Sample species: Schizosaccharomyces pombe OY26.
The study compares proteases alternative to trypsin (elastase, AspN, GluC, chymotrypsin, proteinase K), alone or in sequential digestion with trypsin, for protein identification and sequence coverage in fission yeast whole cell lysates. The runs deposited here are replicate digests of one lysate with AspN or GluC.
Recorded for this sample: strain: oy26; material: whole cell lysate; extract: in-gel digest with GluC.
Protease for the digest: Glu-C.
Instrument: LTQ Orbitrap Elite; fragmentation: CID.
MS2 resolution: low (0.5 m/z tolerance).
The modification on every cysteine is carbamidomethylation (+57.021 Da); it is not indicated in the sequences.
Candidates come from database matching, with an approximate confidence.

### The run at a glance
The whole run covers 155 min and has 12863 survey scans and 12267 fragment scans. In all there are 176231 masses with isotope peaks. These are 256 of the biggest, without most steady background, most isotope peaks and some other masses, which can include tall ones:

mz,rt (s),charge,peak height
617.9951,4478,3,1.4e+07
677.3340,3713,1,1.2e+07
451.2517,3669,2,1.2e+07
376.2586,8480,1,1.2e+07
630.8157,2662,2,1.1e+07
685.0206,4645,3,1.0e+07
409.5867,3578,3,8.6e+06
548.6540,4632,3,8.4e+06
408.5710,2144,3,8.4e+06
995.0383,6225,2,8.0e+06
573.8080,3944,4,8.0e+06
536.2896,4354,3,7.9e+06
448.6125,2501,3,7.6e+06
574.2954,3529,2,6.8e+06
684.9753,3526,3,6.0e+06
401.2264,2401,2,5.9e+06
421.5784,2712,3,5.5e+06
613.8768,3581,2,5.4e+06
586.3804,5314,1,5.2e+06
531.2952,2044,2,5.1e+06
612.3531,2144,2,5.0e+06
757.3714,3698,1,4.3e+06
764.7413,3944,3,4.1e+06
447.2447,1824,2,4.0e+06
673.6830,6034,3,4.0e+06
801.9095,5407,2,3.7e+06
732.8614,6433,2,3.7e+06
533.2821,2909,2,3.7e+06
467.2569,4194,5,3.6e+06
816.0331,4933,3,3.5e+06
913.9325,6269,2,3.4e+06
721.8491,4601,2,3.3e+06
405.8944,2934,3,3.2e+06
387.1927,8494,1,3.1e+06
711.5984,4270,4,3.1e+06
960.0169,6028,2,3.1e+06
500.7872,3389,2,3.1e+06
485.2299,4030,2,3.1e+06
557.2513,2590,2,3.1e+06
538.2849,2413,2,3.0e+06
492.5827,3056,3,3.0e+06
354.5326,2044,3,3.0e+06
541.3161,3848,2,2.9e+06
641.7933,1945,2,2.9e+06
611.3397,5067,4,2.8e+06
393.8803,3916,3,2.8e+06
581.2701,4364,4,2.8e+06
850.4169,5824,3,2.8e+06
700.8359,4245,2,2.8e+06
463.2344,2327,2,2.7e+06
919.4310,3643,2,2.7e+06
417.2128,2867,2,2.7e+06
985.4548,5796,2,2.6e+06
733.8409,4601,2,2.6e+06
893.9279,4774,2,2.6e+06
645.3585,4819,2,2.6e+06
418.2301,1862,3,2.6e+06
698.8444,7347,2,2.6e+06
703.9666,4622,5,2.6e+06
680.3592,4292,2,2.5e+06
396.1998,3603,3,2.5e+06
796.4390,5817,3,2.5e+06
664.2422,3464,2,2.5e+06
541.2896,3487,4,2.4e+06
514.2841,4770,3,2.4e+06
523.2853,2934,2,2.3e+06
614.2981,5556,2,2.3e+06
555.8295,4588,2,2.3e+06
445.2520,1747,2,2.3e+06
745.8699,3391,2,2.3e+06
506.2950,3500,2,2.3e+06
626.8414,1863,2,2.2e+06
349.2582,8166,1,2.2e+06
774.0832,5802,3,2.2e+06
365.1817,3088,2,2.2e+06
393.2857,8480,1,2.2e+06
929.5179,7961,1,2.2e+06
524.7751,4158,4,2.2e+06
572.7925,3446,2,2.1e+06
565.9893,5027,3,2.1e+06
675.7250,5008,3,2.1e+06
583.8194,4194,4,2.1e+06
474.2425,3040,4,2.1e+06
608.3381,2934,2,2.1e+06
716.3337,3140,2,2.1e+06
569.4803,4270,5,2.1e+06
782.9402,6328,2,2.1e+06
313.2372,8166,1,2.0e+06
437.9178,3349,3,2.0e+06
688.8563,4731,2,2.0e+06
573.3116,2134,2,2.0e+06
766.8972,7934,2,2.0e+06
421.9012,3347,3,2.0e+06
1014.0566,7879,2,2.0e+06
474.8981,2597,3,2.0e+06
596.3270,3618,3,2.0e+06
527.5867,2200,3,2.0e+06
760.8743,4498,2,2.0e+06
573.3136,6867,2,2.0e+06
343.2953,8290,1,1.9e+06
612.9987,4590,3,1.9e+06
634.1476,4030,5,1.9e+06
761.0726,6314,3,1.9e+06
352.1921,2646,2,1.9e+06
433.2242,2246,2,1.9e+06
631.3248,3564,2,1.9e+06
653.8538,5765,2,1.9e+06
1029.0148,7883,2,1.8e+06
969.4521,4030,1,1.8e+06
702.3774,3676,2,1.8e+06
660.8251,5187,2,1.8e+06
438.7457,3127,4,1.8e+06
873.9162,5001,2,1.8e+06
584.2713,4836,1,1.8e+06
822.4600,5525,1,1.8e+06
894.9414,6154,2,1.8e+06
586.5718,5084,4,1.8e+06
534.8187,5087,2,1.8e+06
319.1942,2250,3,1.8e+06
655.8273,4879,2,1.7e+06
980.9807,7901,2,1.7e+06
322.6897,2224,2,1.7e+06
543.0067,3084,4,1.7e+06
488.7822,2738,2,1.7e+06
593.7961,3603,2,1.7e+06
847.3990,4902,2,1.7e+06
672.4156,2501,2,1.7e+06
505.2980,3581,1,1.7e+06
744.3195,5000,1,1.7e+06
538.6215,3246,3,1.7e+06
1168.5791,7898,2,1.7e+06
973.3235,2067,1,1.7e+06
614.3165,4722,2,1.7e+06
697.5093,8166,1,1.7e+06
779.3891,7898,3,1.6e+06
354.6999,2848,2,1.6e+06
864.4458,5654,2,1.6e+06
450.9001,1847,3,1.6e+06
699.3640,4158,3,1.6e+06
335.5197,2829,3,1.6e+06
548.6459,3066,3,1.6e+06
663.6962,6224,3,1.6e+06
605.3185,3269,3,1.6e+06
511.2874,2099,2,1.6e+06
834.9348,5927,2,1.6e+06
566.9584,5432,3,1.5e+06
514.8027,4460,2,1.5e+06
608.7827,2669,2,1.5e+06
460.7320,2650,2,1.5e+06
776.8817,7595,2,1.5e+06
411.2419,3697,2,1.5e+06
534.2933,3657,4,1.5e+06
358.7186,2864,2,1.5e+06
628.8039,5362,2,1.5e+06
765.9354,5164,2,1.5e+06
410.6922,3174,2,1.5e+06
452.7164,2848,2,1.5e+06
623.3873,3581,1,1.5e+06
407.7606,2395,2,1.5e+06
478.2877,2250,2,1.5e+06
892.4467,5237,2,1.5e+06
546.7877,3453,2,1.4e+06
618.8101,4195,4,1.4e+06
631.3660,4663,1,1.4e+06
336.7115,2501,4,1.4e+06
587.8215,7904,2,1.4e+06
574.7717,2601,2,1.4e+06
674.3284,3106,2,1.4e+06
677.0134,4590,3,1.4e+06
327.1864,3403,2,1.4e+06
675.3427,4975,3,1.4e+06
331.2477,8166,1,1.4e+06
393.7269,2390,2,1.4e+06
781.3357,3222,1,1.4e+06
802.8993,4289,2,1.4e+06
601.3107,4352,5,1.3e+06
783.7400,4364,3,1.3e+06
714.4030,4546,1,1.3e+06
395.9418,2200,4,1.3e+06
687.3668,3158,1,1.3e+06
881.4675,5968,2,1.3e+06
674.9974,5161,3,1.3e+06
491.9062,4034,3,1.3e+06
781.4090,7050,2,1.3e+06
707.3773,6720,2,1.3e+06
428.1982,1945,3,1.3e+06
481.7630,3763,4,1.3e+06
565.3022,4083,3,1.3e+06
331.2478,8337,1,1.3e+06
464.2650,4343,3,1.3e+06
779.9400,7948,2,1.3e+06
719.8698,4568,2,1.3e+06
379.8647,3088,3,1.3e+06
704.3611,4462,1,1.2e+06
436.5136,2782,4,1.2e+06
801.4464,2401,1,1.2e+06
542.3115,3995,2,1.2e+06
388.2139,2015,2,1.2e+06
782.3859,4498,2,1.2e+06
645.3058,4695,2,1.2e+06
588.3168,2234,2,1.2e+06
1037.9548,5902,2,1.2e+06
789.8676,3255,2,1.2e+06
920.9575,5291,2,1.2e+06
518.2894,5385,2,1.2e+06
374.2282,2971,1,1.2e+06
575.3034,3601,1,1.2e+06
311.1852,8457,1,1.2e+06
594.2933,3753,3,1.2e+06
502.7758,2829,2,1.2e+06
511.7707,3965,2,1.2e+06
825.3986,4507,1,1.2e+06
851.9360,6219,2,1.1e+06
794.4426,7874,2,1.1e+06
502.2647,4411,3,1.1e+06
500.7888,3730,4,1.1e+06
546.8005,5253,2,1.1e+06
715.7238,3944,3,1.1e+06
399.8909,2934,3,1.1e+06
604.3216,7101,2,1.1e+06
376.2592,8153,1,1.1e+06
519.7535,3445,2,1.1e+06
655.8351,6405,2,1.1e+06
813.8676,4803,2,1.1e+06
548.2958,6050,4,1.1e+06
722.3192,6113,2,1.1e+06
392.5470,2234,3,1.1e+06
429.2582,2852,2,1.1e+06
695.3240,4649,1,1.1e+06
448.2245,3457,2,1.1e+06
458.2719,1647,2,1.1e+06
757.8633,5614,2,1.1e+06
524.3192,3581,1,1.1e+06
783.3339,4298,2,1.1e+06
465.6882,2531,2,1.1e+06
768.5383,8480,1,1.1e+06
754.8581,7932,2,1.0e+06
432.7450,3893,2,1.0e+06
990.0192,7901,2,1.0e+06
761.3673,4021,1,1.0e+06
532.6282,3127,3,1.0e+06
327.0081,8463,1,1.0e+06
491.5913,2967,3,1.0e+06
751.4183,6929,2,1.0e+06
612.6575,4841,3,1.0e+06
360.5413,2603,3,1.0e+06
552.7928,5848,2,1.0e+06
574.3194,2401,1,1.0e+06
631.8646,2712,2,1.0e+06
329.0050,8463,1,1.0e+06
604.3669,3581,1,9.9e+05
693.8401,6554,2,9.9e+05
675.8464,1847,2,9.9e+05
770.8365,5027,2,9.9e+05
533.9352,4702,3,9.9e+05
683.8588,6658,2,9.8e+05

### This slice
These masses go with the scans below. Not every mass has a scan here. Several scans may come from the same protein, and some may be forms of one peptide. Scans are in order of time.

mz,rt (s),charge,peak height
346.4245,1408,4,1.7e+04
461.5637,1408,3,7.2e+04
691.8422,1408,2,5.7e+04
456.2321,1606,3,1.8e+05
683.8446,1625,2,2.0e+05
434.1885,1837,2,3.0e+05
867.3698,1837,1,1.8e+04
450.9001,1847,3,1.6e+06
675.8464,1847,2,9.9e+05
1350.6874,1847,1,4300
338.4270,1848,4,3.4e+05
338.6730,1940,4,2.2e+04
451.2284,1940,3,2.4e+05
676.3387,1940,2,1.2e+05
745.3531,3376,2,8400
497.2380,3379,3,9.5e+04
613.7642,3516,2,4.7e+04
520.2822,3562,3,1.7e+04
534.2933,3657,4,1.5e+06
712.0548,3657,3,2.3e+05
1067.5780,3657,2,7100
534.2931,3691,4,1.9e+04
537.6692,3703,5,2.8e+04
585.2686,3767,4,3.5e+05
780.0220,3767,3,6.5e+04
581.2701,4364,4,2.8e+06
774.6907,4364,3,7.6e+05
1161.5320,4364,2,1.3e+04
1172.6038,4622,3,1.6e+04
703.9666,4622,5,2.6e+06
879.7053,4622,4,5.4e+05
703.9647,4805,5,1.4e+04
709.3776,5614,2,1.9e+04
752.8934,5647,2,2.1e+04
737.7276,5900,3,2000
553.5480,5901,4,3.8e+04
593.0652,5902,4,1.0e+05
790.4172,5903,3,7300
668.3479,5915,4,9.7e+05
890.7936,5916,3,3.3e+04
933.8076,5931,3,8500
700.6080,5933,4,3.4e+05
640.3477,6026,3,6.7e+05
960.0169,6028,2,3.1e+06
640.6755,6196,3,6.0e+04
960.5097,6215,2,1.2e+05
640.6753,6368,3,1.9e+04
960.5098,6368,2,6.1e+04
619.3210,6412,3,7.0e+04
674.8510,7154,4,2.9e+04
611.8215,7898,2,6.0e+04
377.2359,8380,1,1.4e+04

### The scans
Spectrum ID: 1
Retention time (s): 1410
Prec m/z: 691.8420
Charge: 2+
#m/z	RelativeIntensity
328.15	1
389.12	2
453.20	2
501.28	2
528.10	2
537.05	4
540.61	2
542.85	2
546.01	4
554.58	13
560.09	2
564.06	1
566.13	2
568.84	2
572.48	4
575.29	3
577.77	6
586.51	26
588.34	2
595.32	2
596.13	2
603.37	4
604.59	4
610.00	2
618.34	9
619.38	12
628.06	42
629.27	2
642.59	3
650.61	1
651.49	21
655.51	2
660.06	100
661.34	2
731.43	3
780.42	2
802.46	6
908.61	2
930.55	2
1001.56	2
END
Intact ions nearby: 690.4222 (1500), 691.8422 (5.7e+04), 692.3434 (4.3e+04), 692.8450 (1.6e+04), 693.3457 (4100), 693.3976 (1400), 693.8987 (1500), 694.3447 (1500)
Possible identities: {"SM[Oxidation]M[Oxidation]AKAKKNNVE": 0.99}
From: Phosphoglycerate kinase (pgk1, O60101)
Ion assignments: 603.37 y5; 731.43 y6; 802.46 y7; 908.61 b8; 618.34 b11^2; 586.51 y5-NH3

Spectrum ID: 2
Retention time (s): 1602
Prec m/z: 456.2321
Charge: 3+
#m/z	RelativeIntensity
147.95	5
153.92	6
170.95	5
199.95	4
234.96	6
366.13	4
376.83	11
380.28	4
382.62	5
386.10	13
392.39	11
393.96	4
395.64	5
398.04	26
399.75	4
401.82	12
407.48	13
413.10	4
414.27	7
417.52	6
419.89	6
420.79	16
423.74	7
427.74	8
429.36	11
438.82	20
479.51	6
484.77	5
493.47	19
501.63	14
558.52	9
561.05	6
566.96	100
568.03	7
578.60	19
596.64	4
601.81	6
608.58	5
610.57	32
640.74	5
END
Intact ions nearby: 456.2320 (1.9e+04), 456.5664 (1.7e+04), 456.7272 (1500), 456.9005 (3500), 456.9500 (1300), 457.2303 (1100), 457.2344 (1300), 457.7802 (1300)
Possible identities: {"SM[Oxidation]MAKAKKNNVE": 0.95}
From: Phosphoglycerate kinase (pgk1, O60101)
Ion assignments: 147.95 y1; 401.82 y7^2; 501.63 y9^2; 566.96 y10^2; 234.96 b2; 610.57 b11^2; 407.48 b11^3

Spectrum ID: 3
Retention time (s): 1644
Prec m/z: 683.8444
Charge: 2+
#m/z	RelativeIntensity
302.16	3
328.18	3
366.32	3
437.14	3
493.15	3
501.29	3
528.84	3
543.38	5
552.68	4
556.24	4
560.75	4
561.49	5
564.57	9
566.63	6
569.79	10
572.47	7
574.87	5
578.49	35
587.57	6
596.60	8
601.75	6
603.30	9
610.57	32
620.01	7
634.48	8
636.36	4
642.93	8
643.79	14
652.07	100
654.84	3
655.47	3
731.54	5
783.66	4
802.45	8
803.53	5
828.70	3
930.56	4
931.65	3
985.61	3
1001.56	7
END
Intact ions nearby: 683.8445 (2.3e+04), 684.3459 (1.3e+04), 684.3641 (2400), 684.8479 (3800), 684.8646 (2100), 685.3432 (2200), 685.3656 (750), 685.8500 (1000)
Relative to scan 1, the neutral mass is about 16.00 Da lighter. Recurring here: that scan's y5, y6 and y7. Shifted by that mass, divided by the ion's charge: that scan's b11^2 to 610.57.
Possible identities: {"SMM[Oxidation]AKAKKNNVE": 0.75, "SM[Oxidation]MAKAKKNNVE": 0.25}
From: Phosphoglycerate kinase (pgk1, O60101)
Ion assignments (first sequence): 603.30 y5; 731.54 y6; 802.45 y7; 930.56 y8; 1001.56 y9; 501.29 y9^2; 574.87 y10^2; 437.14 b4; 636.36 b6; 610.57 b11^2; 803.53 y7 isotope; 931.65 y8 isotope

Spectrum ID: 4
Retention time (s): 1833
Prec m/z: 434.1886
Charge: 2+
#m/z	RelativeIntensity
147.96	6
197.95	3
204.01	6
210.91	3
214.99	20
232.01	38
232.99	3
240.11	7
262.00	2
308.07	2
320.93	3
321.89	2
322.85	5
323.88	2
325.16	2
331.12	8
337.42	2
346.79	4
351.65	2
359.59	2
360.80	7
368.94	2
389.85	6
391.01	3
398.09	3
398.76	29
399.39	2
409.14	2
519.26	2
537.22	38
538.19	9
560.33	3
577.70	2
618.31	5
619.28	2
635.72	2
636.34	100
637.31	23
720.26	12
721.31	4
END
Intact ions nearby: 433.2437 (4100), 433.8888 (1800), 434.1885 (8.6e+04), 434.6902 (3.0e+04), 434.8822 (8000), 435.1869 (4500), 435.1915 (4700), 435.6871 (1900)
Possible identities: {"ACVKTCE": 0.99}
From: Phosphoglycerate kinase (pgk1, O60101)
Ion assignments: 147.96 y1; 308.07 y2; 409.14 y3; 537.22 y4; 636.34 y5; 398.76 y6^2; 232.01 b2; 331.12 b3; 560.33 b5; 720.26 b6; 519.26 y4-H2O; 618.31 y5-H2O; 214.99 b2-NH3; 204.01 a2; 538.19 y4 isotope; 637.31 y5 isotope; 721.31 b6 isotope

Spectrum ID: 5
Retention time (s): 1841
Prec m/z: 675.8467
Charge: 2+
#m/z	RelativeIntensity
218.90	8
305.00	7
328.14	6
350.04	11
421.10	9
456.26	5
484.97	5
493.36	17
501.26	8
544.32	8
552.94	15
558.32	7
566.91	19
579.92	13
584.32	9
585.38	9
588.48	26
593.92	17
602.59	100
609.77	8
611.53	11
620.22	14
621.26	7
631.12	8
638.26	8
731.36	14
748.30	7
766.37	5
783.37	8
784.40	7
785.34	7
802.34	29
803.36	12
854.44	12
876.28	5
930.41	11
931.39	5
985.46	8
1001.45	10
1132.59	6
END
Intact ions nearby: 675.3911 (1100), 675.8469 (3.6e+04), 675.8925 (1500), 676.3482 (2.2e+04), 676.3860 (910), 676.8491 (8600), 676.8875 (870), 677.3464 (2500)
Against scan 2, this peptide measures about 16.00 Da lighter. The peaks in common include that scan's y9^2 and y10^2. Moved by the same mass, divided by the ion's charge: scan 2's b2 to 218.90, b11^2 to 602.59.
Possible identities: {"SMMAKAKKNNVE": 0.99}
From: Phosphoglycerate kinase (pgk1, O60101)
Ion assignments: 731.36 y6; 802.34 y7; 930.41 y8; 1001.45 y9; 501.26 y9^2; 1132.59 y10; 566.91 y10^2; 218.90 b2; 350.04 b3; 421.10 b4; 620.22 b6; 748.30 b7; 876.28 b8; 552.94 b10^2; 602.59 b11^2; 785.34 y7-NH3; 621.26 b6 isotope; 803.36 y7 isotope; 931.39 y8 isotope

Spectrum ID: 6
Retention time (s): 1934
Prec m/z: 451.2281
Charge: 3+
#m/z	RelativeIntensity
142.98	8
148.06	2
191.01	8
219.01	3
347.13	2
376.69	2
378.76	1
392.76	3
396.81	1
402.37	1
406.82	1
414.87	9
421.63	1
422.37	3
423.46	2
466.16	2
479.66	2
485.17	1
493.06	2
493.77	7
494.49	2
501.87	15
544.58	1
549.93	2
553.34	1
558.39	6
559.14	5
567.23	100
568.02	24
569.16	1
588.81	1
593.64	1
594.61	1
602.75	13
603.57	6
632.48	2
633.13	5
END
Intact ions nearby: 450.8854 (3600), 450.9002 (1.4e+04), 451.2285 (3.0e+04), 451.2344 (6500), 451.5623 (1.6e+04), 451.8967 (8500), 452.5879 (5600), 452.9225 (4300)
Possible identities: {"SMMAKAKKN[Deamidated]NVE": 0.50, "SMMAKAKKNN[Deamidated]VE": 0.40}
From: Phosphoglycerate kinase (pgk1, O60101)
Ion assignments (first sequence): 148.06 y1; 466.16 y8^2; 501.87 y9^2; 567.23 y10^2; 633.13 y11^2; 422.37 y11^3; 219.01 b2; 602.75 b11^2; 558.39 y10-H2O^2; 191.01 a2

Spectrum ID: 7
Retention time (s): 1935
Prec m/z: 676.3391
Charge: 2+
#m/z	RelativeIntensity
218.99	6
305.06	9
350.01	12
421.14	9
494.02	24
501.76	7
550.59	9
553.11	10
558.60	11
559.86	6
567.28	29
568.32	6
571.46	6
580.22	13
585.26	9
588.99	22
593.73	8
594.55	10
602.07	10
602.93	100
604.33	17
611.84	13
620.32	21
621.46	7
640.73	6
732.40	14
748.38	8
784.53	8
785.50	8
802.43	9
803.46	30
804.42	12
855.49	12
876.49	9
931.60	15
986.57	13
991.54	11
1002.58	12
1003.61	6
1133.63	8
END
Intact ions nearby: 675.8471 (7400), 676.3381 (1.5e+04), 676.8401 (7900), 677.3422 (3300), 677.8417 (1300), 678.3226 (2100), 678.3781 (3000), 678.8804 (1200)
Relative to scan 5, the neutral mass is about 0.98 Da heavier. Shared peaks include scan 5's b2, b3, b4, b6, b7, b8, b11^2 and y10^2.
Possible identities: {"SMMAKAKKN[Deamidated]NVE": 0.90, "SMMAKAKKNN[Deamidated]VE": 0.10}
From: Phosphoglycerate kinase (pgk1, O60101)
Ion assignments (first sequence): 604.33 y5; 732.40 y6; 803.46 y7; 931.60 y8; 1002.58 y9; 501.76 y9^2; 1133.63 y10; 567.28 y10^2; 218.99 b2; 350.01 b3; 421.14 b4; 620.32 b6; 748.38 b7; 876.49 b8; 991.54 b9; 602.93 b11^2; 621.46 b6 isotope; 804.42 y7 isotope; 1003.61 y9 isotope

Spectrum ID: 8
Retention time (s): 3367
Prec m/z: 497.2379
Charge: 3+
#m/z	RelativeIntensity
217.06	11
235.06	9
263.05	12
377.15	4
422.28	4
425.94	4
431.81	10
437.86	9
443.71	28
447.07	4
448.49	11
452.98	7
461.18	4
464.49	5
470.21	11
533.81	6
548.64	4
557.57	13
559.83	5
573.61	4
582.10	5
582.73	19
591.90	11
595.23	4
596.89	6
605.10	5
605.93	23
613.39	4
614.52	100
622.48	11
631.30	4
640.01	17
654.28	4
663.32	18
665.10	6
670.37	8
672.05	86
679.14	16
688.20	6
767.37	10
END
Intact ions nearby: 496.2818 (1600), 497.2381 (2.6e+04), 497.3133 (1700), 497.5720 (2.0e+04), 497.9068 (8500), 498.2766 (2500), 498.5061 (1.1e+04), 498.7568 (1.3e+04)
Possible identities: {"FDNFAKGTKSM[Oxidation]LD": 0.99}
From: Phosphoglycerate kinase (pgk1, O60101)
Ion assignments: 767.37 y7; 557.57 y10^2; 614.52 y11^2; 672.05 y12^2; 263.05 b2; 377.15 b3; 595.23 b5; 622.48 b11^2; 679.14 b12^2; 235.06 a2; 448.49 y8^2 or y12^3

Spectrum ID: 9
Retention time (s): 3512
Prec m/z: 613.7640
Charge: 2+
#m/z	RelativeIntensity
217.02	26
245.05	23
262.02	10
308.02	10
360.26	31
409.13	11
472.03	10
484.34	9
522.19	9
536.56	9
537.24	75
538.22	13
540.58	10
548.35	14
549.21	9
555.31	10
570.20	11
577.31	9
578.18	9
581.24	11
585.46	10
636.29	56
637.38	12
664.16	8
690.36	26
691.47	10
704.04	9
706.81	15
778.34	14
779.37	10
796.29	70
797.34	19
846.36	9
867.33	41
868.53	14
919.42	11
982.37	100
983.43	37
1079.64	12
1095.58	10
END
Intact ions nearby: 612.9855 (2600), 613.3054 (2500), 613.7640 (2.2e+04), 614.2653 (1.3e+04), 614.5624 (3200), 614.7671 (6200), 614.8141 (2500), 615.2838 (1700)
Relative to scan 4, the neutral mass is about 359.15 Da heavier. Recurring here: scan 4's y2, y3, y4 and y5. Shifted by that mass: scan 4's b3 to 690.36 (b6 here), b5 to 919.42 (b8 here).
Possible identities: {"MLDACVKTCE": 0.99}
From: Phosphoglycerate kinase (pgk1, O60101)
Ion assignments: 308.02 y2; 409.13 y3; 537.24 y4; 636.29 y5; 796.29 y6; 867.33 y7; 982.37 y8; 1095.58 y9; 548.35 y9^2; 245.05 b2; 360.26 b3; 690.36 b6; 919.42 b8; 778.34 y6-H2O; 217.02 a2; 538.22 y4 isotope; 637.38 y5 isotope; 691.47 b6 isotope; 797.34 y6 isotope; 983.43 y8 isotope

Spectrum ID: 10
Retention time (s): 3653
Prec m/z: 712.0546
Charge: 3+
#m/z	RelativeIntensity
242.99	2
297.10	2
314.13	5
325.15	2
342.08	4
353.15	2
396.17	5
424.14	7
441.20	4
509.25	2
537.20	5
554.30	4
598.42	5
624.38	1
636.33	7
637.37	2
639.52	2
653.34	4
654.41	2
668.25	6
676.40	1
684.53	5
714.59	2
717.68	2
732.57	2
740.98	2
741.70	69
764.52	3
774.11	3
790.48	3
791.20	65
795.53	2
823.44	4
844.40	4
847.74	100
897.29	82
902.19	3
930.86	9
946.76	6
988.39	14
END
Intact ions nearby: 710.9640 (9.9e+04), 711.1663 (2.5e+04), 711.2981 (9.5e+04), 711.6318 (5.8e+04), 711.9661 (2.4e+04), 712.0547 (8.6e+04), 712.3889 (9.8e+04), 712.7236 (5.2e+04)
Possible identities: {"AGNVVIVGGGDTATVAKKYGKE": 0.90}
From: Phosphoglycerate kinase (pgk1, O60101)
Ion assignments: 823.44 y7; 684.53 y13^2; 741.70 y15^2; 791.20 y16^2; 847.74 y17^2; 897.29 y18^2; 242.99 b3; 342.08 b4; 441.20 b5; 554.30 b6; 653.34 b7; 424.14 b5-NH3; 537.20 b6-NH3; 636.33 b7-NH3; 314.13 a4; 637.37 b7-NH3 isotope; 654.41 b7 isotope

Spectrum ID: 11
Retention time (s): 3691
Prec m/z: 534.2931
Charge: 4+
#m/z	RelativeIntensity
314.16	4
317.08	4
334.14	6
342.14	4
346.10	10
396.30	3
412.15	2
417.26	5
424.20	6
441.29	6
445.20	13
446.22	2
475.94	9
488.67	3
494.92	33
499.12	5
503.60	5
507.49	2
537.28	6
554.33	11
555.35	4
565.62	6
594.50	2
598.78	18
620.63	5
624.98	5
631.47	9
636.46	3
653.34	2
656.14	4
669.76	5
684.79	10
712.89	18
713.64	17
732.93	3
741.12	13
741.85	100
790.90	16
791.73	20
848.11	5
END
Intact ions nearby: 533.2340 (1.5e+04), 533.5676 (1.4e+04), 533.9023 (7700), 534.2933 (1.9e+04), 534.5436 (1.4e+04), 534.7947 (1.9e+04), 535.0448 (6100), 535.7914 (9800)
The same neutral mass as scan 10, at another charge. Shared peaks include that scan's b4, b5, b6, b7, y13^2, y15^2 and y16^2.
Possible identities: {"AGNVVIVGGGDTATVAKKYGKE": 0.99}
From: Phosphoglycerate kinase (pgk1, O60101)
Ion assignments: 684.79 y13^2; 712.89 y14^2; 475.94 y14^3; 741.85 y15^2; 494.92 y15^3; 790.90 y16^2; 631.47 y19^3; 342.14 b4; 441.29 b5; 554.33 b6; 653.34 b7; 424.20 b5-NH3; 537.28 b6-NH3; 636.46 b7-NH3; 598.78 y11^2 or y18^3; 555.35 b6 isotope

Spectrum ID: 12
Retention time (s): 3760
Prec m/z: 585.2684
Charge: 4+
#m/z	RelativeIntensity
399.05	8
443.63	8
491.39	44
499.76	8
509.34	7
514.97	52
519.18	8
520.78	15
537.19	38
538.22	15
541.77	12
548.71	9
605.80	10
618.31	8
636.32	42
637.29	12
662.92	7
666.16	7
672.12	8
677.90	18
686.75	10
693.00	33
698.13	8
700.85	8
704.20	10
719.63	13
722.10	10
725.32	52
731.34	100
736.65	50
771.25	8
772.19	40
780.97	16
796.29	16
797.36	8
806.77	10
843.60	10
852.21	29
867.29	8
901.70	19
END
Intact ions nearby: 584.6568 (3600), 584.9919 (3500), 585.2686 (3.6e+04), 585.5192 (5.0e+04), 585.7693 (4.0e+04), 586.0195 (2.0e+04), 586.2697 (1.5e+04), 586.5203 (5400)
Compared with scan 9, this peptide measures about 1111.53 Da heavier. Shared peaks include that scan's y4, y5, y6 and y7.
Possible identities: {"FDNFAKGTKSM[Oxidation]LDACVKTCE": 0.99}
From: Phosphoglycerate kinase (pgk1, O60101)
Ion assignments: 537.19 y4; 636.32 y5; 796.29 y6; 867.29 y7; 605.80 y16^3; 693.00 y18^3; 548.71 b10^2; 736.65 b13^2; 491.39 b13^3; 772.19 b14^2; 514.97 b14^3; 852.21 b15^2; 901.70 b16^2; 677.90 b18^3; 519.18 y4-H2O; 618.31 y5-H2O; 731.34 y19^3 or b19^3; 538.22 y4 isotope; 637.29 y5 isotope; 797.36 y6 isotope

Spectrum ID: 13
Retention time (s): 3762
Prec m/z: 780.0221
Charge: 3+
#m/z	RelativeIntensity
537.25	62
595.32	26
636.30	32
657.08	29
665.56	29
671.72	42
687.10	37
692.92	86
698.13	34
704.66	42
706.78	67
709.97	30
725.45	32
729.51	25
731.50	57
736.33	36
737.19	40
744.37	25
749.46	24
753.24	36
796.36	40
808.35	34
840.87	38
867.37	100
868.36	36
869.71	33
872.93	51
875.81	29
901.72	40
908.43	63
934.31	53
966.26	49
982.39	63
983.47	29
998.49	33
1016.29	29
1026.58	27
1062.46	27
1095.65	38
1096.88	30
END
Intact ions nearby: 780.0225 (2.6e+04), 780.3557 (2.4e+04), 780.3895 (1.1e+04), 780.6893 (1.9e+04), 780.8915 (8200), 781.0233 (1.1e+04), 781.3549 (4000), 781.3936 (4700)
Same neutral mass as scan 12, at another charge and at about the same time. Recurring here: scan 12's b13^2, b16^2, y4, y5, y6 and y7.
Possible identities: {"FDNFAKGTKSM[Oxidation]LDACVKTCE": 0.99}
From: Phosphoglycerate kinase (pgk1, O60101)
Ion assignments: 537.25 y4; 636.30 y5; 796.36 y6; 867.37 y7; 982.39 y8; 665.56 y11^2; 729.51 y12^2; 808.35 y14^2; 595.32 b5; 736.33 b13^2; 901.72 b16^2; 1016.29 b18^2; 868.36 y7 isotope; 983.47 y8 isotope

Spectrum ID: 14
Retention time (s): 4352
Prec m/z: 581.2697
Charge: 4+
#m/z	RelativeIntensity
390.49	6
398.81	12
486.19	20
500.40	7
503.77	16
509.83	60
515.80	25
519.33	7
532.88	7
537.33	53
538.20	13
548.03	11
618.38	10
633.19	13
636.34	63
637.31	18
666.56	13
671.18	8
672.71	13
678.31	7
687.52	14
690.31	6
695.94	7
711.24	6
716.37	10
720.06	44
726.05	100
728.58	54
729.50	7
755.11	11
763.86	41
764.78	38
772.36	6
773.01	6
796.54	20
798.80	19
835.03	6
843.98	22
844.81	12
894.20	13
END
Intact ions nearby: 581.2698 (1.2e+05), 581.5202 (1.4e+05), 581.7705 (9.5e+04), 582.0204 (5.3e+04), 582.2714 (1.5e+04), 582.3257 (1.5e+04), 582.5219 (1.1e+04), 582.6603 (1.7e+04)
Compared with scan 13, the neutral mass is about 15.99 Da lighter. Recurring here: that scan's y4, y5 and y6. Shifted by that mass, divided by the ion's charge: that scan's b13^2 to 728.58.
Possible identities: {"FDNFAKGTKSMLDACVKTCE": 0.99}
From: Phosphoglycerate kinase (pgk1, O60101)
Ion assignments: 537.33 y4; 636.34 y5; 796.54 y6; 398.81 y6^2; 687.52 y18^3; 671.18 b12^2; 728.58 b13^2; 486.19 b13^3; 763.86 b14^2; 509.83 b14^3; 843.98 b15^2; 672.71 b18^3; 519.33 y4-H2O; 618.38 y5-H2O; 755.11 b14-H2O^2; 835.03 b15-H2O^2; 726.05 y19^3 or b19^3; 538.20 y4 isotope; 637.31 y5 isotope

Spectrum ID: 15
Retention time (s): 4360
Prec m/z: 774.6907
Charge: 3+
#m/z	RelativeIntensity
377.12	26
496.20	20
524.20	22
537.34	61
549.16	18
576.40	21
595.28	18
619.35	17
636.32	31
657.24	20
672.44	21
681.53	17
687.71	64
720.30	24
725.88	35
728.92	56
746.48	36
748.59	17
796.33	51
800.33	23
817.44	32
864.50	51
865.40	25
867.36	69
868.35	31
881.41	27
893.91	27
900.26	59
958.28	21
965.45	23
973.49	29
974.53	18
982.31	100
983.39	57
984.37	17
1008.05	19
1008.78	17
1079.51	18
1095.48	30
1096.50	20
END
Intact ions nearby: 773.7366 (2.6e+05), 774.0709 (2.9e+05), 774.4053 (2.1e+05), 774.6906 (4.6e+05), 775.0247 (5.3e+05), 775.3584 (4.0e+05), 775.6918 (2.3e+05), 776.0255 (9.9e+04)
The same neutral mass as scan 14, in a different charge state and at about the same time. The peaks in common include that scan's b18^3, y4, y5, y6 and y18^3.
Possible identities: {"FDNFAKGTKSMLDACVKTCE": 0.99}
From: Phosphoglycerate kinase (pgk1, O60101)
Ion assignments: 537.34 y4; 636.32 y5; 796.33 y6; 867.36 y7; 982.31 y8; 1095.48 y9; 657.24 y11^2; 800.33 y14^2; 864.50 y15^2; 900.26 y16^2; 973.49 y17^2; 687.71 y18^3; 377.12 b3; 524.20 b4; 595.28 b5; 881.41 b8; 549.16 b10^2; 893.91 b16^2; 1008.05 b18^2; 672.44 b18^3; 619.35 y5-NH3; 496.20 a4 or b9-H2O^2; 725.88 y19^3 or b19^3; 965.45 y8-NH3 or y17-NH3^2; 868.35 y7 isotope; 983.39 y8 isotope

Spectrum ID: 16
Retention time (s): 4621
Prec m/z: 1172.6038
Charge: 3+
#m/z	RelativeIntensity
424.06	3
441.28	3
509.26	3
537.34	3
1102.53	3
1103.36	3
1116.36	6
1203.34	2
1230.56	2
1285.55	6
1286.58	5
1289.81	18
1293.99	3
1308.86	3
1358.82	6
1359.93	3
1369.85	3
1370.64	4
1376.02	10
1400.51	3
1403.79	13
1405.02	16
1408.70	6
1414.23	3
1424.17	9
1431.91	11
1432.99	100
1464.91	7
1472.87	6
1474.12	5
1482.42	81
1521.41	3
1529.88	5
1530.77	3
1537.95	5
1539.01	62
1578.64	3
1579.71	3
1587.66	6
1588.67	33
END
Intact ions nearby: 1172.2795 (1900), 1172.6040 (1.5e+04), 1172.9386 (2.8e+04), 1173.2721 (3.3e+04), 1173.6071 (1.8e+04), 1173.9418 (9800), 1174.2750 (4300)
Possible identities: {"AGNVVIVGGGDTATVAKKYGKEDALSHVSTGGGASLE": 0.90}
From: Phosphoglycerate kinase (pgk1, O60101)
Ion assignments: 1285.55 y14; 1400.51 y15; 1203.34 y24^2; 1403.79 y29^2; 1431.91 y30^2; 1587.66 y33^2; 441.28 b5; 1116.36 b23^2; 1369.85 b28^2; 1424.17 y30-NH3^2; 1472.87 y31-H2O^2; 424.06 b5-NH3; 537.34 b6-NH3; 1405.02 b29-NH3^2; 1286.58 y14 isotope

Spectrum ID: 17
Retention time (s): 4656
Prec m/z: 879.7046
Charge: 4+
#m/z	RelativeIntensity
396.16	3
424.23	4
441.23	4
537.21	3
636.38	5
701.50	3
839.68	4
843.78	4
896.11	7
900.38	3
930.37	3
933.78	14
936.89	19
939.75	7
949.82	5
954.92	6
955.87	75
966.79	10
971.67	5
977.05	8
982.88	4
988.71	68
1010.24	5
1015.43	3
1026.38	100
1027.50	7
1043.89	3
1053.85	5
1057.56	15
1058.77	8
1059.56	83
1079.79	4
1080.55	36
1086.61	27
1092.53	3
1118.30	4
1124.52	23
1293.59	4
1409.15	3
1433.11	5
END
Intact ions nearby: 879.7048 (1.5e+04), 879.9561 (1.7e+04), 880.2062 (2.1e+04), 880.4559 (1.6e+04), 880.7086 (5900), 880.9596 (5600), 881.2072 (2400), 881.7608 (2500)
Possible identities: {"AGNVVIVGGGDTATVAKKYGKEDALSHVSTGGGASLE": 0.60, "something else": 0.40}
From: Phosphoglycerate kinase (pgk1, O60101), if the peptide is right
Ion assignments: 441.23 b5; 424.23 b5-NH3; 537.21 b6-NH3; 636.38 b7-NH3; 1293.59 b15-H2O

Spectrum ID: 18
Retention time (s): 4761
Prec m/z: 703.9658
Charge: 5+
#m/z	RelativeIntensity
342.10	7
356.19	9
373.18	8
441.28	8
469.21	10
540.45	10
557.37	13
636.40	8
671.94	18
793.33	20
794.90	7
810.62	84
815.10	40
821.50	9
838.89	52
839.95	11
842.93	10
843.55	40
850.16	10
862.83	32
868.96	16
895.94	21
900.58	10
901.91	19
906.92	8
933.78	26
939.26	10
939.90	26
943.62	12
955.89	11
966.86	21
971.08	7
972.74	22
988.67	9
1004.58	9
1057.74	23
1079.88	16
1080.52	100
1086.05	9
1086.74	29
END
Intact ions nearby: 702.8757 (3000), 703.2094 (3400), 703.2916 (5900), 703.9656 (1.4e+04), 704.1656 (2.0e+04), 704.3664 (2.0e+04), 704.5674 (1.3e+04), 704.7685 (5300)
Possible identities: {"AGNVVIVGGGDTATVAKKYGKEDALSHVSTGGGASLE": 0.60, "something else": 0.40}
From: Phosphoglycerate kinase (pgk1, O60101), if the peptide is right
Ion assignments: 939.90 y19^2; 342.10 b4; 441.28 b5; 901.91 b19^2; 636.40 b7-NH3; 1086.05 b35^3 or y34-H2O^3

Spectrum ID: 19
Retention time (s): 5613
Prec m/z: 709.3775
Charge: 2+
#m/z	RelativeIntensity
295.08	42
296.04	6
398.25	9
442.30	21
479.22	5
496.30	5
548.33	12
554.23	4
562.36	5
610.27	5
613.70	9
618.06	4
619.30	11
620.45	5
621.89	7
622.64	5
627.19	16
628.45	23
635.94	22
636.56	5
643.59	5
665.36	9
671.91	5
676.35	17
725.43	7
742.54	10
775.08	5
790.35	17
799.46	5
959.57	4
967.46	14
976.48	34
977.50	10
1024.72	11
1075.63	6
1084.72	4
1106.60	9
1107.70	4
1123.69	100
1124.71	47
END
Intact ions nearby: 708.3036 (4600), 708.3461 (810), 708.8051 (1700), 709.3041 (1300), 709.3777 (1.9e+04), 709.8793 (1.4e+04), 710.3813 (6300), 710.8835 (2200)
Possible identities: {"KTIVWNGPAGVFE": 0.99}
From: Phosphoglycerate kinase (pgk1, O60101)
Ion assignments: 295.08 y2; 619.30 y6; 676.35 y7; 790.35 y8; 976.48 y9; 1075.63 y10; 442.30 b4; 628.45 b5; 742.54 b6; 799.46 b7; 967.46 b9; 1024.72 b10; 1123.69 b11; 562.36 b11^2; 635.94 b12^2; 959.57 y9-NH3; 610.27 b5-H2O; 725.43 b6-NH3; 1106.60 b11-NH3; 620.45 y6 isotope; 977.50 y9 isotope; 1107.70 b11-NH3 isotope; 1124.71 b11 isotope

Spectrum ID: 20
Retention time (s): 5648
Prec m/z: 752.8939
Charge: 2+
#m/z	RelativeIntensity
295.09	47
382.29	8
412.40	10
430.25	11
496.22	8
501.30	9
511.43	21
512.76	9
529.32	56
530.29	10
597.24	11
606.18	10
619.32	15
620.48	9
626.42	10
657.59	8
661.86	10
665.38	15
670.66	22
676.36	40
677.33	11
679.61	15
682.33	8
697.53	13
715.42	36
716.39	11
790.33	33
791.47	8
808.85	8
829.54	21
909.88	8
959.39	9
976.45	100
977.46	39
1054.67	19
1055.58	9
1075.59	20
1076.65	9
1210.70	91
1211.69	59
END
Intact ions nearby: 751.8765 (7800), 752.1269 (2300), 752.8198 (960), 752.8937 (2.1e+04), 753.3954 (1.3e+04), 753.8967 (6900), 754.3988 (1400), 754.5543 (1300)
Compared with scan 19, this peptide measures about 87.03 Da heavier. Shared peaks include scan 19's y2, y6, y7, y8, y9 and y10. Shifted by that mass: that scan's b4 to 529.32 (b5 here), b5 to 715.42 (b6 here), b6 to 829.54 (b7 here), b9 to 1054.67 (b10 here), b11 to 1210.70 (b12 here).
Possible identities: {"SKTIVWNGPAGVFE": 0.99}
From: Phosphoglycerate kinase (pgk1, O60101)
Ion assignments: 295.09 y2; 619.32 y6; 676.36 y7; 790.33 y8; 976.45 y9; 1075.59 y10; 430.25 b4; 529.32 b5; 715.42 b6; 829.54 b7; 1054.67 b10; 1210.70 b12; 679.61 b13^2; 959.39 y9-NH3; 412.40 b4-H2O; 511.43 b5-H2O; 697.53 b6-H2O; 501.30 a5; 530.29 b5 isotope; 677.33 y7 isotope; 716.39 b6 isotope; 791.47 y8 isotope; 977.46 y9 isotope; 1055.58 b10 isotope; 1076.65 y10 isotope; 1211.69 b12 isotope

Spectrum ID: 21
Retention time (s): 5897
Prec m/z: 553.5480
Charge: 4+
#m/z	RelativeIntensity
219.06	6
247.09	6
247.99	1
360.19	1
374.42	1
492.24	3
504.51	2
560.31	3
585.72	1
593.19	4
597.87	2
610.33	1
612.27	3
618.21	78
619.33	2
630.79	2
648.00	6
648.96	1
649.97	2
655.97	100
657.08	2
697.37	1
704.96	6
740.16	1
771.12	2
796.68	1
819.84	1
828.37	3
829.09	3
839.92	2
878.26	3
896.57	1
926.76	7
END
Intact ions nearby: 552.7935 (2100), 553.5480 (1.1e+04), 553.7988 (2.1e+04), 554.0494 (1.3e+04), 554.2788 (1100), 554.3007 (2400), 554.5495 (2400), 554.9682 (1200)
Possible identities: {"VFLPVDFVTADKFDKDAKVG": 0.99}
From: Phosphoglycerate kinase (pgk1, O60101)
Ion assignments: 648.00 y12^2; 771.12 y14^2; 828.37 y15^2; 878.26 y16^2; 926.76 y17^2; 618.21 y17^3; 655.97 y18^3; 704.96 y19^3; 247.09 b2; 219.06 a2

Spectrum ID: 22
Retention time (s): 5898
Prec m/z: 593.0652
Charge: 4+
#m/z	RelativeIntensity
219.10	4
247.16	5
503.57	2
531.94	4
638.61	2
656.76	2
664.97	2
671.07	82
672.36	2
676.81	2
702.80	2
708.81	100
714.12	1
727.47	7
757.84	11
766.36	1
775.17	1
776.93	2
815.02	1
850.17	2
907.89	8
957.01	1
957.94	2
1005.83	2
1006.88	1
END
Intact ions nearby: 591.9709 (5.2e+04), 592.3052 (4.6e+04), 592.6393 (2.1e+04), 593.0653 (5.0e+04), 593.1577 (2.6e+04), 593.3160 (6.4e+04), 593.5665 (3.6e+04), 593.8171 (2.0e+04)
Relative to scan 21, this peptide measures about 158.07 Da heavier. The two peak together, so the shorter may have broken off the longer in the ion source. The peaks in common include that scan's b2. Moved by the same mass, divided by the ion's charge: scan 21's y15^2 to 907.89 (y17^2 here), y17^2 to 1005.83 (y19^2 here), y18^3 to 708.81 (y20^3 here), y19^3 to 757.84 (y21^3 here).
Possible identities: {"VFLPVDFVTADKFDKDAKVGSA": 0.90}
From: Phosphoglycerate kinase (pgk1, O60101)
Ion assignments: 531.94 y6; 907.89 y17^2; 1005.83 y19^2; 708.81 y20^3; 757.84 y21^3; 247.16 b2; 671.07 b6; 219.10 a2

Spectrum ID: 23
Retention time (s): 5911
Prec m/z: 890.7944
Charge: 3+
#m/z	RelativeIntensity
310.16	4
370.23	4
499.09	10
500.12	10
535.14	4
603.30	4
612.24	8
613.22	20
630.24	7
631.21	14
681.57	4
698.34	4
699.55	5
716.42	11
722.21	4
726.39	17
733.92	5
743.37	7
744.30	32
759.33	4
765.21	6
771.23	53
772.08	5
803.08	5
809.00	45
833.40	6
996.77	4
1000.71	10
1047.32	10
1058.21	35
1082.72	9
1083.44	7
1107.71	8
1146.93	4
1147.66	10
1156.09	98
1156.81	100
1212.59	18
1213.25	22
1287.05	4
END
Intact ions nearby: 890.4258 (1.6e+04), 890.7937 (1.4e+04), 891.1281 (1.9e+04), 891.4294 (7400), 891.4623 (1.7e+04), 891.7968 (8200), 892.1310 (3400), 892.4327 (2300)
Against scan 22, the neutral mass is about 301.13 Da heavier. Shifted by that mass, divided by the ion's charge: that scan's y6 to 833.40 (y9 here), y17^2 to 1058.21 (y20^2 here), y19^2 to 1156.09 (y22^2 here), y20^3 to 809.00 (y23^3 here).
Possible identities: {"VFLPVDFVTADKFDKDAKVGSATAE": 0.90}
From: Phosphoglycerate kinase (pgk1, O60101)
Ion assignments: 535.14 y6; 833.40 y9; 733.92 y14^2; 1000.71 y19^2; 1058.21 y20^2; 1107.71 y21^2; 1156.09 y22^2; 771.23 y22^3; 1212.59 y23^2; 809.00 y23^3; 744.30 y8-H2O; 631.21 b17-H2O^3

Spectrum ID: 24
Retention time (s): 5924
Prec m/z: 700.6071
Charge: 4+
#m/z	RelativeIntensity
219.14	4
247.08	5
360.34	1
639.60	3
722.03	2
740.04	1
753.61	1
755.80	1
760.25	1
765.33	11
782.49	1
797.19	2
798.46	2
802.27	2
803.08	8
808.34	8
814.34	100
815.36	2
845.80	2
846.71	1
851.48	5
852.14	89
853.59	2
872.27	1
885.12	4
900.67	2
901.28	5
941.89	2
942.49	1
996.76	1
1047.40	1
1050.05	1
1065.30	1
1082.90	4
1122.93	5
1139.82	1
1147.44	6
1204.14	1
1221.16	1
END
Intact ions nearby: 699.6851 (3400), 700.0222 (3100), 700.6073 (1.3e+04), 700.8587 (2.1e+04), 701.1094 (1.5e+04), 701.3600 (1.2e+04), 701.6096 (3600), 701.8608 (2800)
Against scan 23, the neutral mass is about 129.04 Da heavier. Shifted by that mass, divided by the ion's charge: scan 23's y20^2 to 1122.93 (y21^2 here), y22^3 to 814.34 (y23^3 here), y23^3 to 852.14 (y24^3 here).
Possible identities: {"VFLPVDFVTADKFDKDAKVGSATAEE": 0.90}
From: Phosphoglycerate kinase (pgk1, O60101)
Ion assignments: 1122.93 y21^2; 814.34 y23^3; 852.14 y24^3; 247.08 b2; 885.12 b25^3; 219.14 a2

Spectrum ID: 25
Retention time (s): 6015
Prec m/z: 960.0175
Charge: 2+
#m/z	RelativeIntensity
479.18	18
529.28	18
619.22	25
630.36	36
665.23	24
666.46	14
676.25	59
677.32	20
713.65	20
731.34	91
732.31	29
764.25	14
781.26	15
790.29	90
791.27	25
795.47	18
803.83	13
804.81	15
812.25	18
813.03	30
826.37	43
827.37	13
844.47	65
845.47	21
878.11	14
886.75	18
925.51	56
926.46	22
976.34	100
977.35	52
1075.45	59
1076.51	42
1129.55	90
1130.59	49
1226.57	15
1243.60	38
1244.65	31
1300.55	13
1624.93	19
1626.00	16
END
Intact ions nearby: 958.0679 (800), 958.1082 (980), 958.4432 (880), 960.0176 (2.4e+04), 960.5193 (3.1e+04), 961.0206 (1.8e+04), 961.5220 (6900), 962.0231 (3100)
Against scan 20, the neutral mass is about 414.25 Da heavier. Shared peaks include scan 20's y6, y7, y8, y9 and y10. Shifted by that mass: that scan's b4 to 844.47 (b8 here), b6 to 1129.55 (b10 here), b7 to 1243.60 (b11 here), b12 to 1624.93 (b16 here).
Possible identities: {"VITTSKTIVWNGPAGVFE": 0.99}
From: Phosphoglycerate kinase (pgk1, O60101)
Ion assignments: 619.22 y6; 676.25 y7; 790.29 y8; 976.34 y9; 1075.45 y10; 630.36 b6; 731.34 b7; 844.47 b8; 1129.55 b10; 1243.60 b11; 1300.55 b12; 1624.93 b16; 813.03 b16^2; 826.37 b8-H2O; 925.51 b9-H2O; 1226.57 b11-NH3; 803.83 y15^2 or b16-H2O^2; 677.32 y7 isotope; 732.31 b7 isotope; 791.27 y8 isotope; 845.47 b8 isotope; 977.35 y9 isotope; 1076.51 y10 isotope; 1130.59 b10 isotope; 1244.65 b11 isotope; 1626.00 b16 isotope

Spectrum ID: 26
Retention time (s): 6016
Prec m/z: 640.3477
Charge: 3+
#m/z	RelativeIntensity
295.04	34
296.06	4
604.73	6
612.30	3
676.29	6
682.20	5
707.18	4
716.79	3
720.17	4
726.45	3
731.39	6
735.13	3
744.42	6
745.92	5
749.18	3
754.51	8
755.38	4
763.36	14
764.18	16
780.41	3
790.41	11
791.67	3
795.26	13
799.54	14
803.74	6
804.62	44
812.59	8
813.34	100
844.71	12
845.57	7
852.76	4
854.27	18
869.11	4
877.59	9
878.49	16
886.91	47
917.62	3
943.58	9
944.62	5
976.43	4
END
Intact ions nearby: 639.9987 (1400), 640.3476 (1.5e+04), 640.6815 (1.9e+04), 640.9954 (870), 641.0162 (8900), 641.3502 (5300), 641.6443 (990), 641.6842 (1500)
Same neutral mass as scan 25, in a different charge state and at about the same time. Shared peaks include scan 25's b7, b16^2, y7, y8 and y9.
Possible identities: {"VITTSKTIVWNGPAGVFE": 0.99}
From: Phosphoglycerate kinase (pgk1, O60101)
Ion assignments: 295.04 y2; 676.29 y7; 790.41 y8; 976.43 y9; 854.27 y16^2; 731.39 b7; 943.58 b9; 735.13 b14^2; 763.36 b15^2; 813.34 b16^2; 886.91 b17^2; 612.30 b6-H2O; 877.59 b17-H2O^2; 944.62 b9 isotope

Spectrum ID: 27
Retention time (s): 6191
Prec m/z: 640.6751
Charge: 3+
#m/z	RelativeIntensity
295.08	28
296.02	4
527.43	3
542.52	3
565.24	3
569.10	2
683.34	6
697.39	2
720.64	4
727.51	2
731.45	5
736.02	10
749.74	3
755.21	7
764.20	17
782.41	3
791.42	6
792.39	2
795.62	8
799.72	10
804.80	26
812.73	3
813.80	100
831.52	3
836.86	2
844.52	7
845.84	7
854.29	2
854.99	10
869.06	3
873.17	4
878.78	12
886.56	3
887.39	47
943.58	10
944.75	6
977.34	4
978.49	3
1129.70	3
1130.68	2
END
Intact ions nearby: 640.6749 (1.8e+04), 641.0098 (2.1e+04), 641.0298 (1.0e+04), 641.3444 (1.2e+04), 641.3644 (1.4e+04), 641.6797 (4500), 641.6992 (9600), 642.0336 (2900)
Against scan 26, this peptide measures about 0.98 Da heavier. Shared peaks include that scan's b7, b9, b16^2, b17^2 and y2.
Possible identities: {"VITTSKTIVWN[Deamidated]GPAGVFE": 0.85, "something else": 0.15}
From: Phosphoglycerate kinase (pgk1, O60101)
Ion assignments: 295.08 y2; 791.42 y8; 977.34 y9; 731.45 b7; 844.52 b8; 943.58 b9; 1129.70 b10; 565.24 b10^2; 764.20 b15^2; 813.80 b16^2; 887.39 b17^2; 878.78 b17-NH3^2; 804.80 b16-H2O^2 or b16-NH3^2; 792.39 y8 isotope; 944.75 b9 isotope; 978.49 y9 isotope; 1130.68 b10 isotope

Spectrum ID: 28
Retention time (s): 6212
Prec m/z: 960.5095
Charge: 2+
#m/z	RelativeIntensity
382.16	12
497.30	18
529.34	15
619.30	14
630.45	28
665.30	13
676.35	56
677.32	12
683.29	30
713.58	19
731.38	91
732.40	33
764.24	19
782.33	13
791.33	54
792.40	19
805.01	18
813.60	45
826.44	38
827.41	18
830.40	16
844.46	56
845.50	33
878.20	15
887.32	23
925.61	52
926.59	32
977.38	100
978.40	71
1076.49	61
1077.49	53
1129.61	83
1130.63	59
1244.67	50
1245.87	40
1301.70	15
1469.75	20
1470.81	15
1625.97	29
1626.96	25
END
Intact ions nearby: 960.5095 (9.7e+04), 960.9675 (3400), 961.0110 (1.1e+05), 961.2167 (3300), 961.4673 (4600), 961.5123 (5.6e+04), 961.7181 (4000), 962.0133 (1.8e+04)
The same neutral mass as scan 27, at another charge and at about the same time. Shared peaks include scan 27's b7, b8, b10, b16^2, y8 and y9.
Possible identities: {"VITTSKTIVWN[Deamidated]GPAGVFE": 0.99}
From: Phosphoglycerate kinase (pgk1, O60101)
Ion assignments: 619.30 y6; 676.35 y7; 791.33 y8; 977.38 y9; 1076.49 y10; 630.45 b6; 731.38 b7; 844.46 b8; 1129.61 b10; 1244.67 b11; 1301.70 b12; 1469.75 b14; 1625.97 b16; 813.60 b16^2; 826.44 b8-H2O; 925.61 b9-H2O; 677.32 y7 isotope; 732.40 b7 isotope; 792.40 y8 isotope; 845.50 b8 isotope; 926.59 b9-H2O isotope; 978.40 y9 isotope; 1077.49 y10 isotope; 1130.63 b10 isotope; 1245.87 b11 isotope; 1470.81 b14 isotope; 1626.96 b16 isotope

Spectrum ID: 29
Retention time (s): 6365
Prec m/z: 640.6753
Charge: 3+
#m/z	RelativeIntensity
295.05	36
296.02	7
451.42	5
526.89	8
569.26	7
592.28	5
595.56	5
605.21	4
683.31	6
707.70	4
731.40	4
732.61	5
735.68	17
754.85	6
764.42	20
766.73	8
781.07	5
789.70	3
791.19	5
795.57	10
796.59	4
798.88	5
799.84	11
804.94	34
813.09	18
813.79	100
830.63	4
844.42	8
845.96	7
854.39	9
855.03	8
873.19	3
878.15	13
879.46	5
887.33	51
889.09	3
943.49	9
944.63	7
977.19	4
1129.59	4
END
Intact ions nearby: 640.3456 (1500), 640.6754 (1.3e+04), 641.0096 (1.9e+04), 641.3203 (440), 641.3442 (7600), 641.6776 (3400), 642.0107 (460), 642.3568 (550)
Same neutral mass as scan 28, in a different charge state, but 3 min later. Recurring here: scan 28's b7, b8, b10, b16^2, y8 and y9.
Possible identities: {"VITTSKTIVWN[Deamidated]GPAGVFE": 0.85, "something else": 0.15}
From: Phosphoglycerate kinase (pgk1, O60101)
Ion assignments: 295.05 y2; 791.19 y8; 977.19 y9; 854.39 y16^2; 731.40 b7; 844.42 b8; 943.49 b9; 1129.59 b10; 735.68 b14^2; 813.79 b16^2; 887.33 b17^2; 754.85 b15-H2O^2; 878.15 b17-H2O^2; 804.94 b16-NH3^2 or b16-H2O^2; 944.63 b9 isotope

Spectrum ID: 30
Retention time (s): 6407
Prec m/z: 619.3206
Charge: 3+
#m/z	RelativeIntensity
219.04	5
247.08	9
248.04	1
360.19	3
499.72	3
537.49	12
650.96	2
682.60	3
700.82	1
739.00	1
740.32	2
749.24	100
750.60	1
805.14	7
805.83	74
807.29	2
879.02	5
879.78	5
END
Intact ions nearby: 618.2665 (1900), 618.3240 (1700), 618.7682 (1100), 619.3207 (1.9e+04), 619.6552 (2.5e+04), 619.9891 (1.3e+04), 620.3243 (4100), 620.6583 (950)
Compared with scan 21, the neutral mass is about 355.22 Da lighter. Shared peaks include that scan's b2. Moved by the same mass, divided by the ion's charge: scan 21's y17^2 to 749.24 (y13^2 here), y17^3 to 499.72 (y13^3 here), y18^3 to 537.49 (y14^3 here).
Possible identities: {"VFLPVDFVTADKFDKD": 0.90}
From: Phosphoglycerate kinase (pgk1, O60101)
Ion assignments: 749.24 y13^2; 499.72 y13^3; 805.83 y14^2; 537.49 y14^3; 879.02 y15^2; 247.08 b2; 219.04 a2

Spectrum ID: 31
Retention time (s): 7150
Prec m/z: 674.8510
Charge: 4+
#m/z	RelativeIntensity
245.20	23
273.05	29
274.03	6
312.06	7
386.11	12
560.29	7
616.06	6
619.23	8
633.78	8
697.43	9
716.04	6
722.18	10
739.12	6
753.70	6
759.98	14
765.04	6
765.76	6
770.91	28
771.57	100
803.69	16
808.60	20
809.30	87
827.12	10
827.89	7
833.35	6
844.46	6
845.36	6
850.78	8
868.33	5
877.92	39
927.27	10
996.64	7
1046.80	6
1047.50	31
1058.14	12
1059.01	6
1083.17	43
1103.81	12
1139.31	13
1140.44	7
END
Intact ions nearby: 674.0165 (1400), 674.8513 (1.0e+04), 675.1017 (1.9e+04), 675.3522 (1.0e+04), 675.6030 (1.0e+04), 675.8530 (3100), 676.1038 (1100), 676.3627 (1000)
Possible identities: {"[Delta:H(2)C(2)]-VFLPVDFVTADKFDKDAKVGSATAE": 0.35, "something else": 0.65}
From: Phosphoglycerate kinase (pgk1, O60101), if the peptide is right
Ion assignments: 833.35 y9; 827.12 y16^2; 877.92 y17^2; 927.27 y18^2; 1058.14 y20^2; 273.05 b2; 386.11 b3; 697.43 b6; 844.46 b7; 753.70 b13^2; 868.33 y17-H2O^2; 245.20 a2

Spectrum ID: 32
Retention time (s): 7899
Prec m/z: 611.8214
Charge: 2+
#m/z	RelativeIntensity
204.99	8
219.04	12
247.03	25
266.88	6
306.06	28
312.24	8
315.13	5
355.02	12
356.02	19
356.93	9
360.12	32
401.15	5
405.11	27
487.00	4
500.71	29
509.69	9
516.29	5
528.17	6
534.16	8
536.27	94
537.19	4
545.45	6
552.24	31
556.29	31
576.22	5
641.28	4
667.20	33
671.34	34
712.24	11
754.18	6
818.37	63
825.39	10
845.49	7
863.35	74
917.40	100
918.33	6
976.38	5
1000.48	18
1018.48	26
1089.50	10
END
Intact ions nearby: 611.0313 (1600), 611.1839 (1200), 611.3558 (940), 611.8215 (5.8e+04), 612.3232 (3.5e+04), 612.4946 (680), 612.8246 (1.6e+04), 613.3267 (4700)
Possible identities: {"VFLPVDFVTAD": 0.99}
From: Phosphoglycerate kinase (pgk1, O60101)
Ion assignments: 204.99 y2; 306.06 y3; 405.11 y4; 552.24 y5; 667.20 y6; 863.35 y8; 976.38 y9; 247.03 b2; 360.12 b3; 556.29 b5; 671.34 b6; 818.37 b7; 917.40 b8; 1018.48 b9; 1089.50 b10; 534.16 y5-H2O; 1000.48 b9-H2O; 219.04 a2; 918.33 b8 isotope

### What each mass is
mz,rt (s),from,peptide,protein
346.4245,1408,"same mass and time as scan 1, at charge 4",SM[Oxidation]M[Oxidation]AKAKKNNVE,pgk1
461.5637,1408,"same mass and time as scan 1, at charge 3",SM[Oxidation]M[Oxidation]AKAKKNNVE,pgk1
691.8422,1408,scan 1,SM[Oxidation]M[Oxidation]AKAKKNNVE,pgk1
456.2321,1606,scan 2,SM[Oxidation]MAKAKKNNVE,pgk1
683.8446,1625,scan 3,SMM[Oxidation]AKAKKNNVE (site uncertain),pgk1
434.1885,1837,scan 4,ACVKTCE,pgk1
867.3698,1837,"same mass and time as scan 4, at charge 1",ACVKTCE,pgk1
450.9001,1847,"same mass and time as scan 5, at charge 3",SMMAKAKKNNVE,pgk1
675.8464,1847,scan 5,SMMAKAKKNNVE,pgk1
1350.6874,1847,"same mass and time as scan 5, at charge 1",SMMAKAKKNNVE,pgk1
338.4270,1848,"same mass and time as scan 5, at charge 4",SMMAKAKKNNVE,pgk1
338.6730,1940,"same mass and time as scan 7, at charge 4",SMMAKAKKN[Deamidated]NVE (site uncertain),pgk1
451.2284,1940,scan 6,SMMAKAKKN[Deamidated]NVE (site uncertain),pgk1
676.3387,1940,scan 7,SMMAKAKKN[Deamidated]NVE (site uncertain),pgk1
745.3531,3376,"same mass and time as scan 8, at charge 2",FDNFAKGTKSM[Oxidation]LD,pgk1
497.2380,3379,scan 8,FDNFAKGTKSM[Oxidation]LD,pgk1
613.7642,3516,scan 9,MLDACVKTCE,pgk1
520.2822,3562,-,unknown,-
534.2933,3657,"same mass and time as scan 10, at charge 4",AGNVVIVGGGDTATVAKKYGKE,pgk1
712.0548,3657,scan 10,AGNVVIVGGGDTATVAKKYGKE,pgk1
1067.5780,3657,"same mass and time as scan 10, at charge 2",AGNVVIVGGGDTATVAKKYGKE,pgk1
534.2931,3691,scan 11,AGNVVIVGGGDTATVAKKYGKE,pgk1
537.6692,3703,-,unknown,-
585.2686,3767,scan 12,FDNFAKGTKSM[Oxidation]LDACVKTCE,pgk1
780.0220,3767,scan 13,FDNFAKGTKSM[Oxidation]LDACVKTCE,pgk1
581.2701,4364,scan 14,FDNFAKGTKSMLDACVKTCE,pgk1
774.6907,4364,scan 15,FDNFAKGTKSMLDACVKTCE,pgk1
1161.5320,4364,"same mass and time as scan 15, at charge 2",FDNFAKGTKSMLDACVKTCE,pgk1
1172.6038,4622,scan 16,AGNVVIVGGGDTATVAKKYGKEDALSHVSTGGGASLE,pgk1
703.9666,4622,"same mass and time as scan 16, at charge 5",AGNVVIVGGGDTATVAKKYGKEDALSHVSTGGGASLE,pgk1
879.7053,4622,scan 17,AGNVVIVGGGDTATVAKKYGKEDALSHVSTGGGASLE (uncertain),"pgk1, if the peptide is right"
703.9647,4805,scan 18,AGNVVIVGGGDTATVAKKYGKEDALSHVSTGGGASLE (uncertain),"pgk1, if the peptide is right"
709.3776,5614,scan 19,KTIVWNGPAGVFE,pgk1
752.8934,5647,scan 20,SKTIVWNGPAGVFE,pgk1
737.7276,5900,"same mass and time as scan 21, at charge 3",VFLPVDFVTADKFDKDAKVG,pgk1
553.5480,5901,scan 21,VFLPVDFVTADKFDKDAKVG,pgk1
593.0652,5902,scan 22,VFLPVDFVTADKFDKDAKVGSA,pgk1
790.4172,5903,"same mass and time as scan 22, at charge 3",VFLPVDFVTADKFDKDAKVGSA,pgk1
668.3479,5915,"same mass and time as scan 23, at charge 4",VFLPVDFVTADKFDKDAKVGSATAE,pgk1
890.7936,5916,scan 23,VFLPVDFVTADKFDKDAKVGSATAE,pgk1
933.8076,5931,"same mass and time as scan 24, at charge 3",VFLPVDFVTADKFDKDAKVGSATAEE,pgk1
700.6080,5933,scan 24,VFLPVDFVTADKFDKDAKVGSATAEE,pgk1
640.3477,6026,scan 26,VITTSKTIVWNGPAGVFE,pgk1
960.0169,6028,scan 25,VITTSKTIVWNGPAGVFE,pgk1
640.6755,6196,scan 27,VITTSKTIVWN[Deamidated]GPAGVFE,pgk1
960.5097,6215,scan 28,VITTSKTIVWN[Deamidated]GPAGVFE,pgk1
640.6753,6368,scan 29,VITTSKTIVWN[Deamidated]GPAGVFE,pgk1
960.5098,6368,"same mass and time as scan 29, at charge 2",VITTSKTIVWN[Deamidated]GPAGVFE,pgk1
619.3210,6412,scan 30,VFLPVDFVTADKFDKD,pgk1
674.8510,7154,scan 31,[Delta:H(2)C(2)]-VFLPVDFVTADKFDKDAKVGSATAE (only a guess),"pgk1, if the peptide is right"
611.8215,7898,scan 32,VFLPVDFVTAD,pgk1
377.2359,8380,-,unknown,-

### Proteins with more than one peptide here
- Scans 1, 2, 3, 4, 5, 6, 7, 8, 9, 10, 11, 12, 13, 14, 15, 16, 19, 20, 21, 22, 23, 24, 25, 26, 27, 28, 29, 30 and 32: 16 peptides of Phosphoglycerate kinase (pgk1, O60101). These scans cover residues 265-302 and 324-398 of its 414 residues. Scans 17, 18 and 31 may belong here too.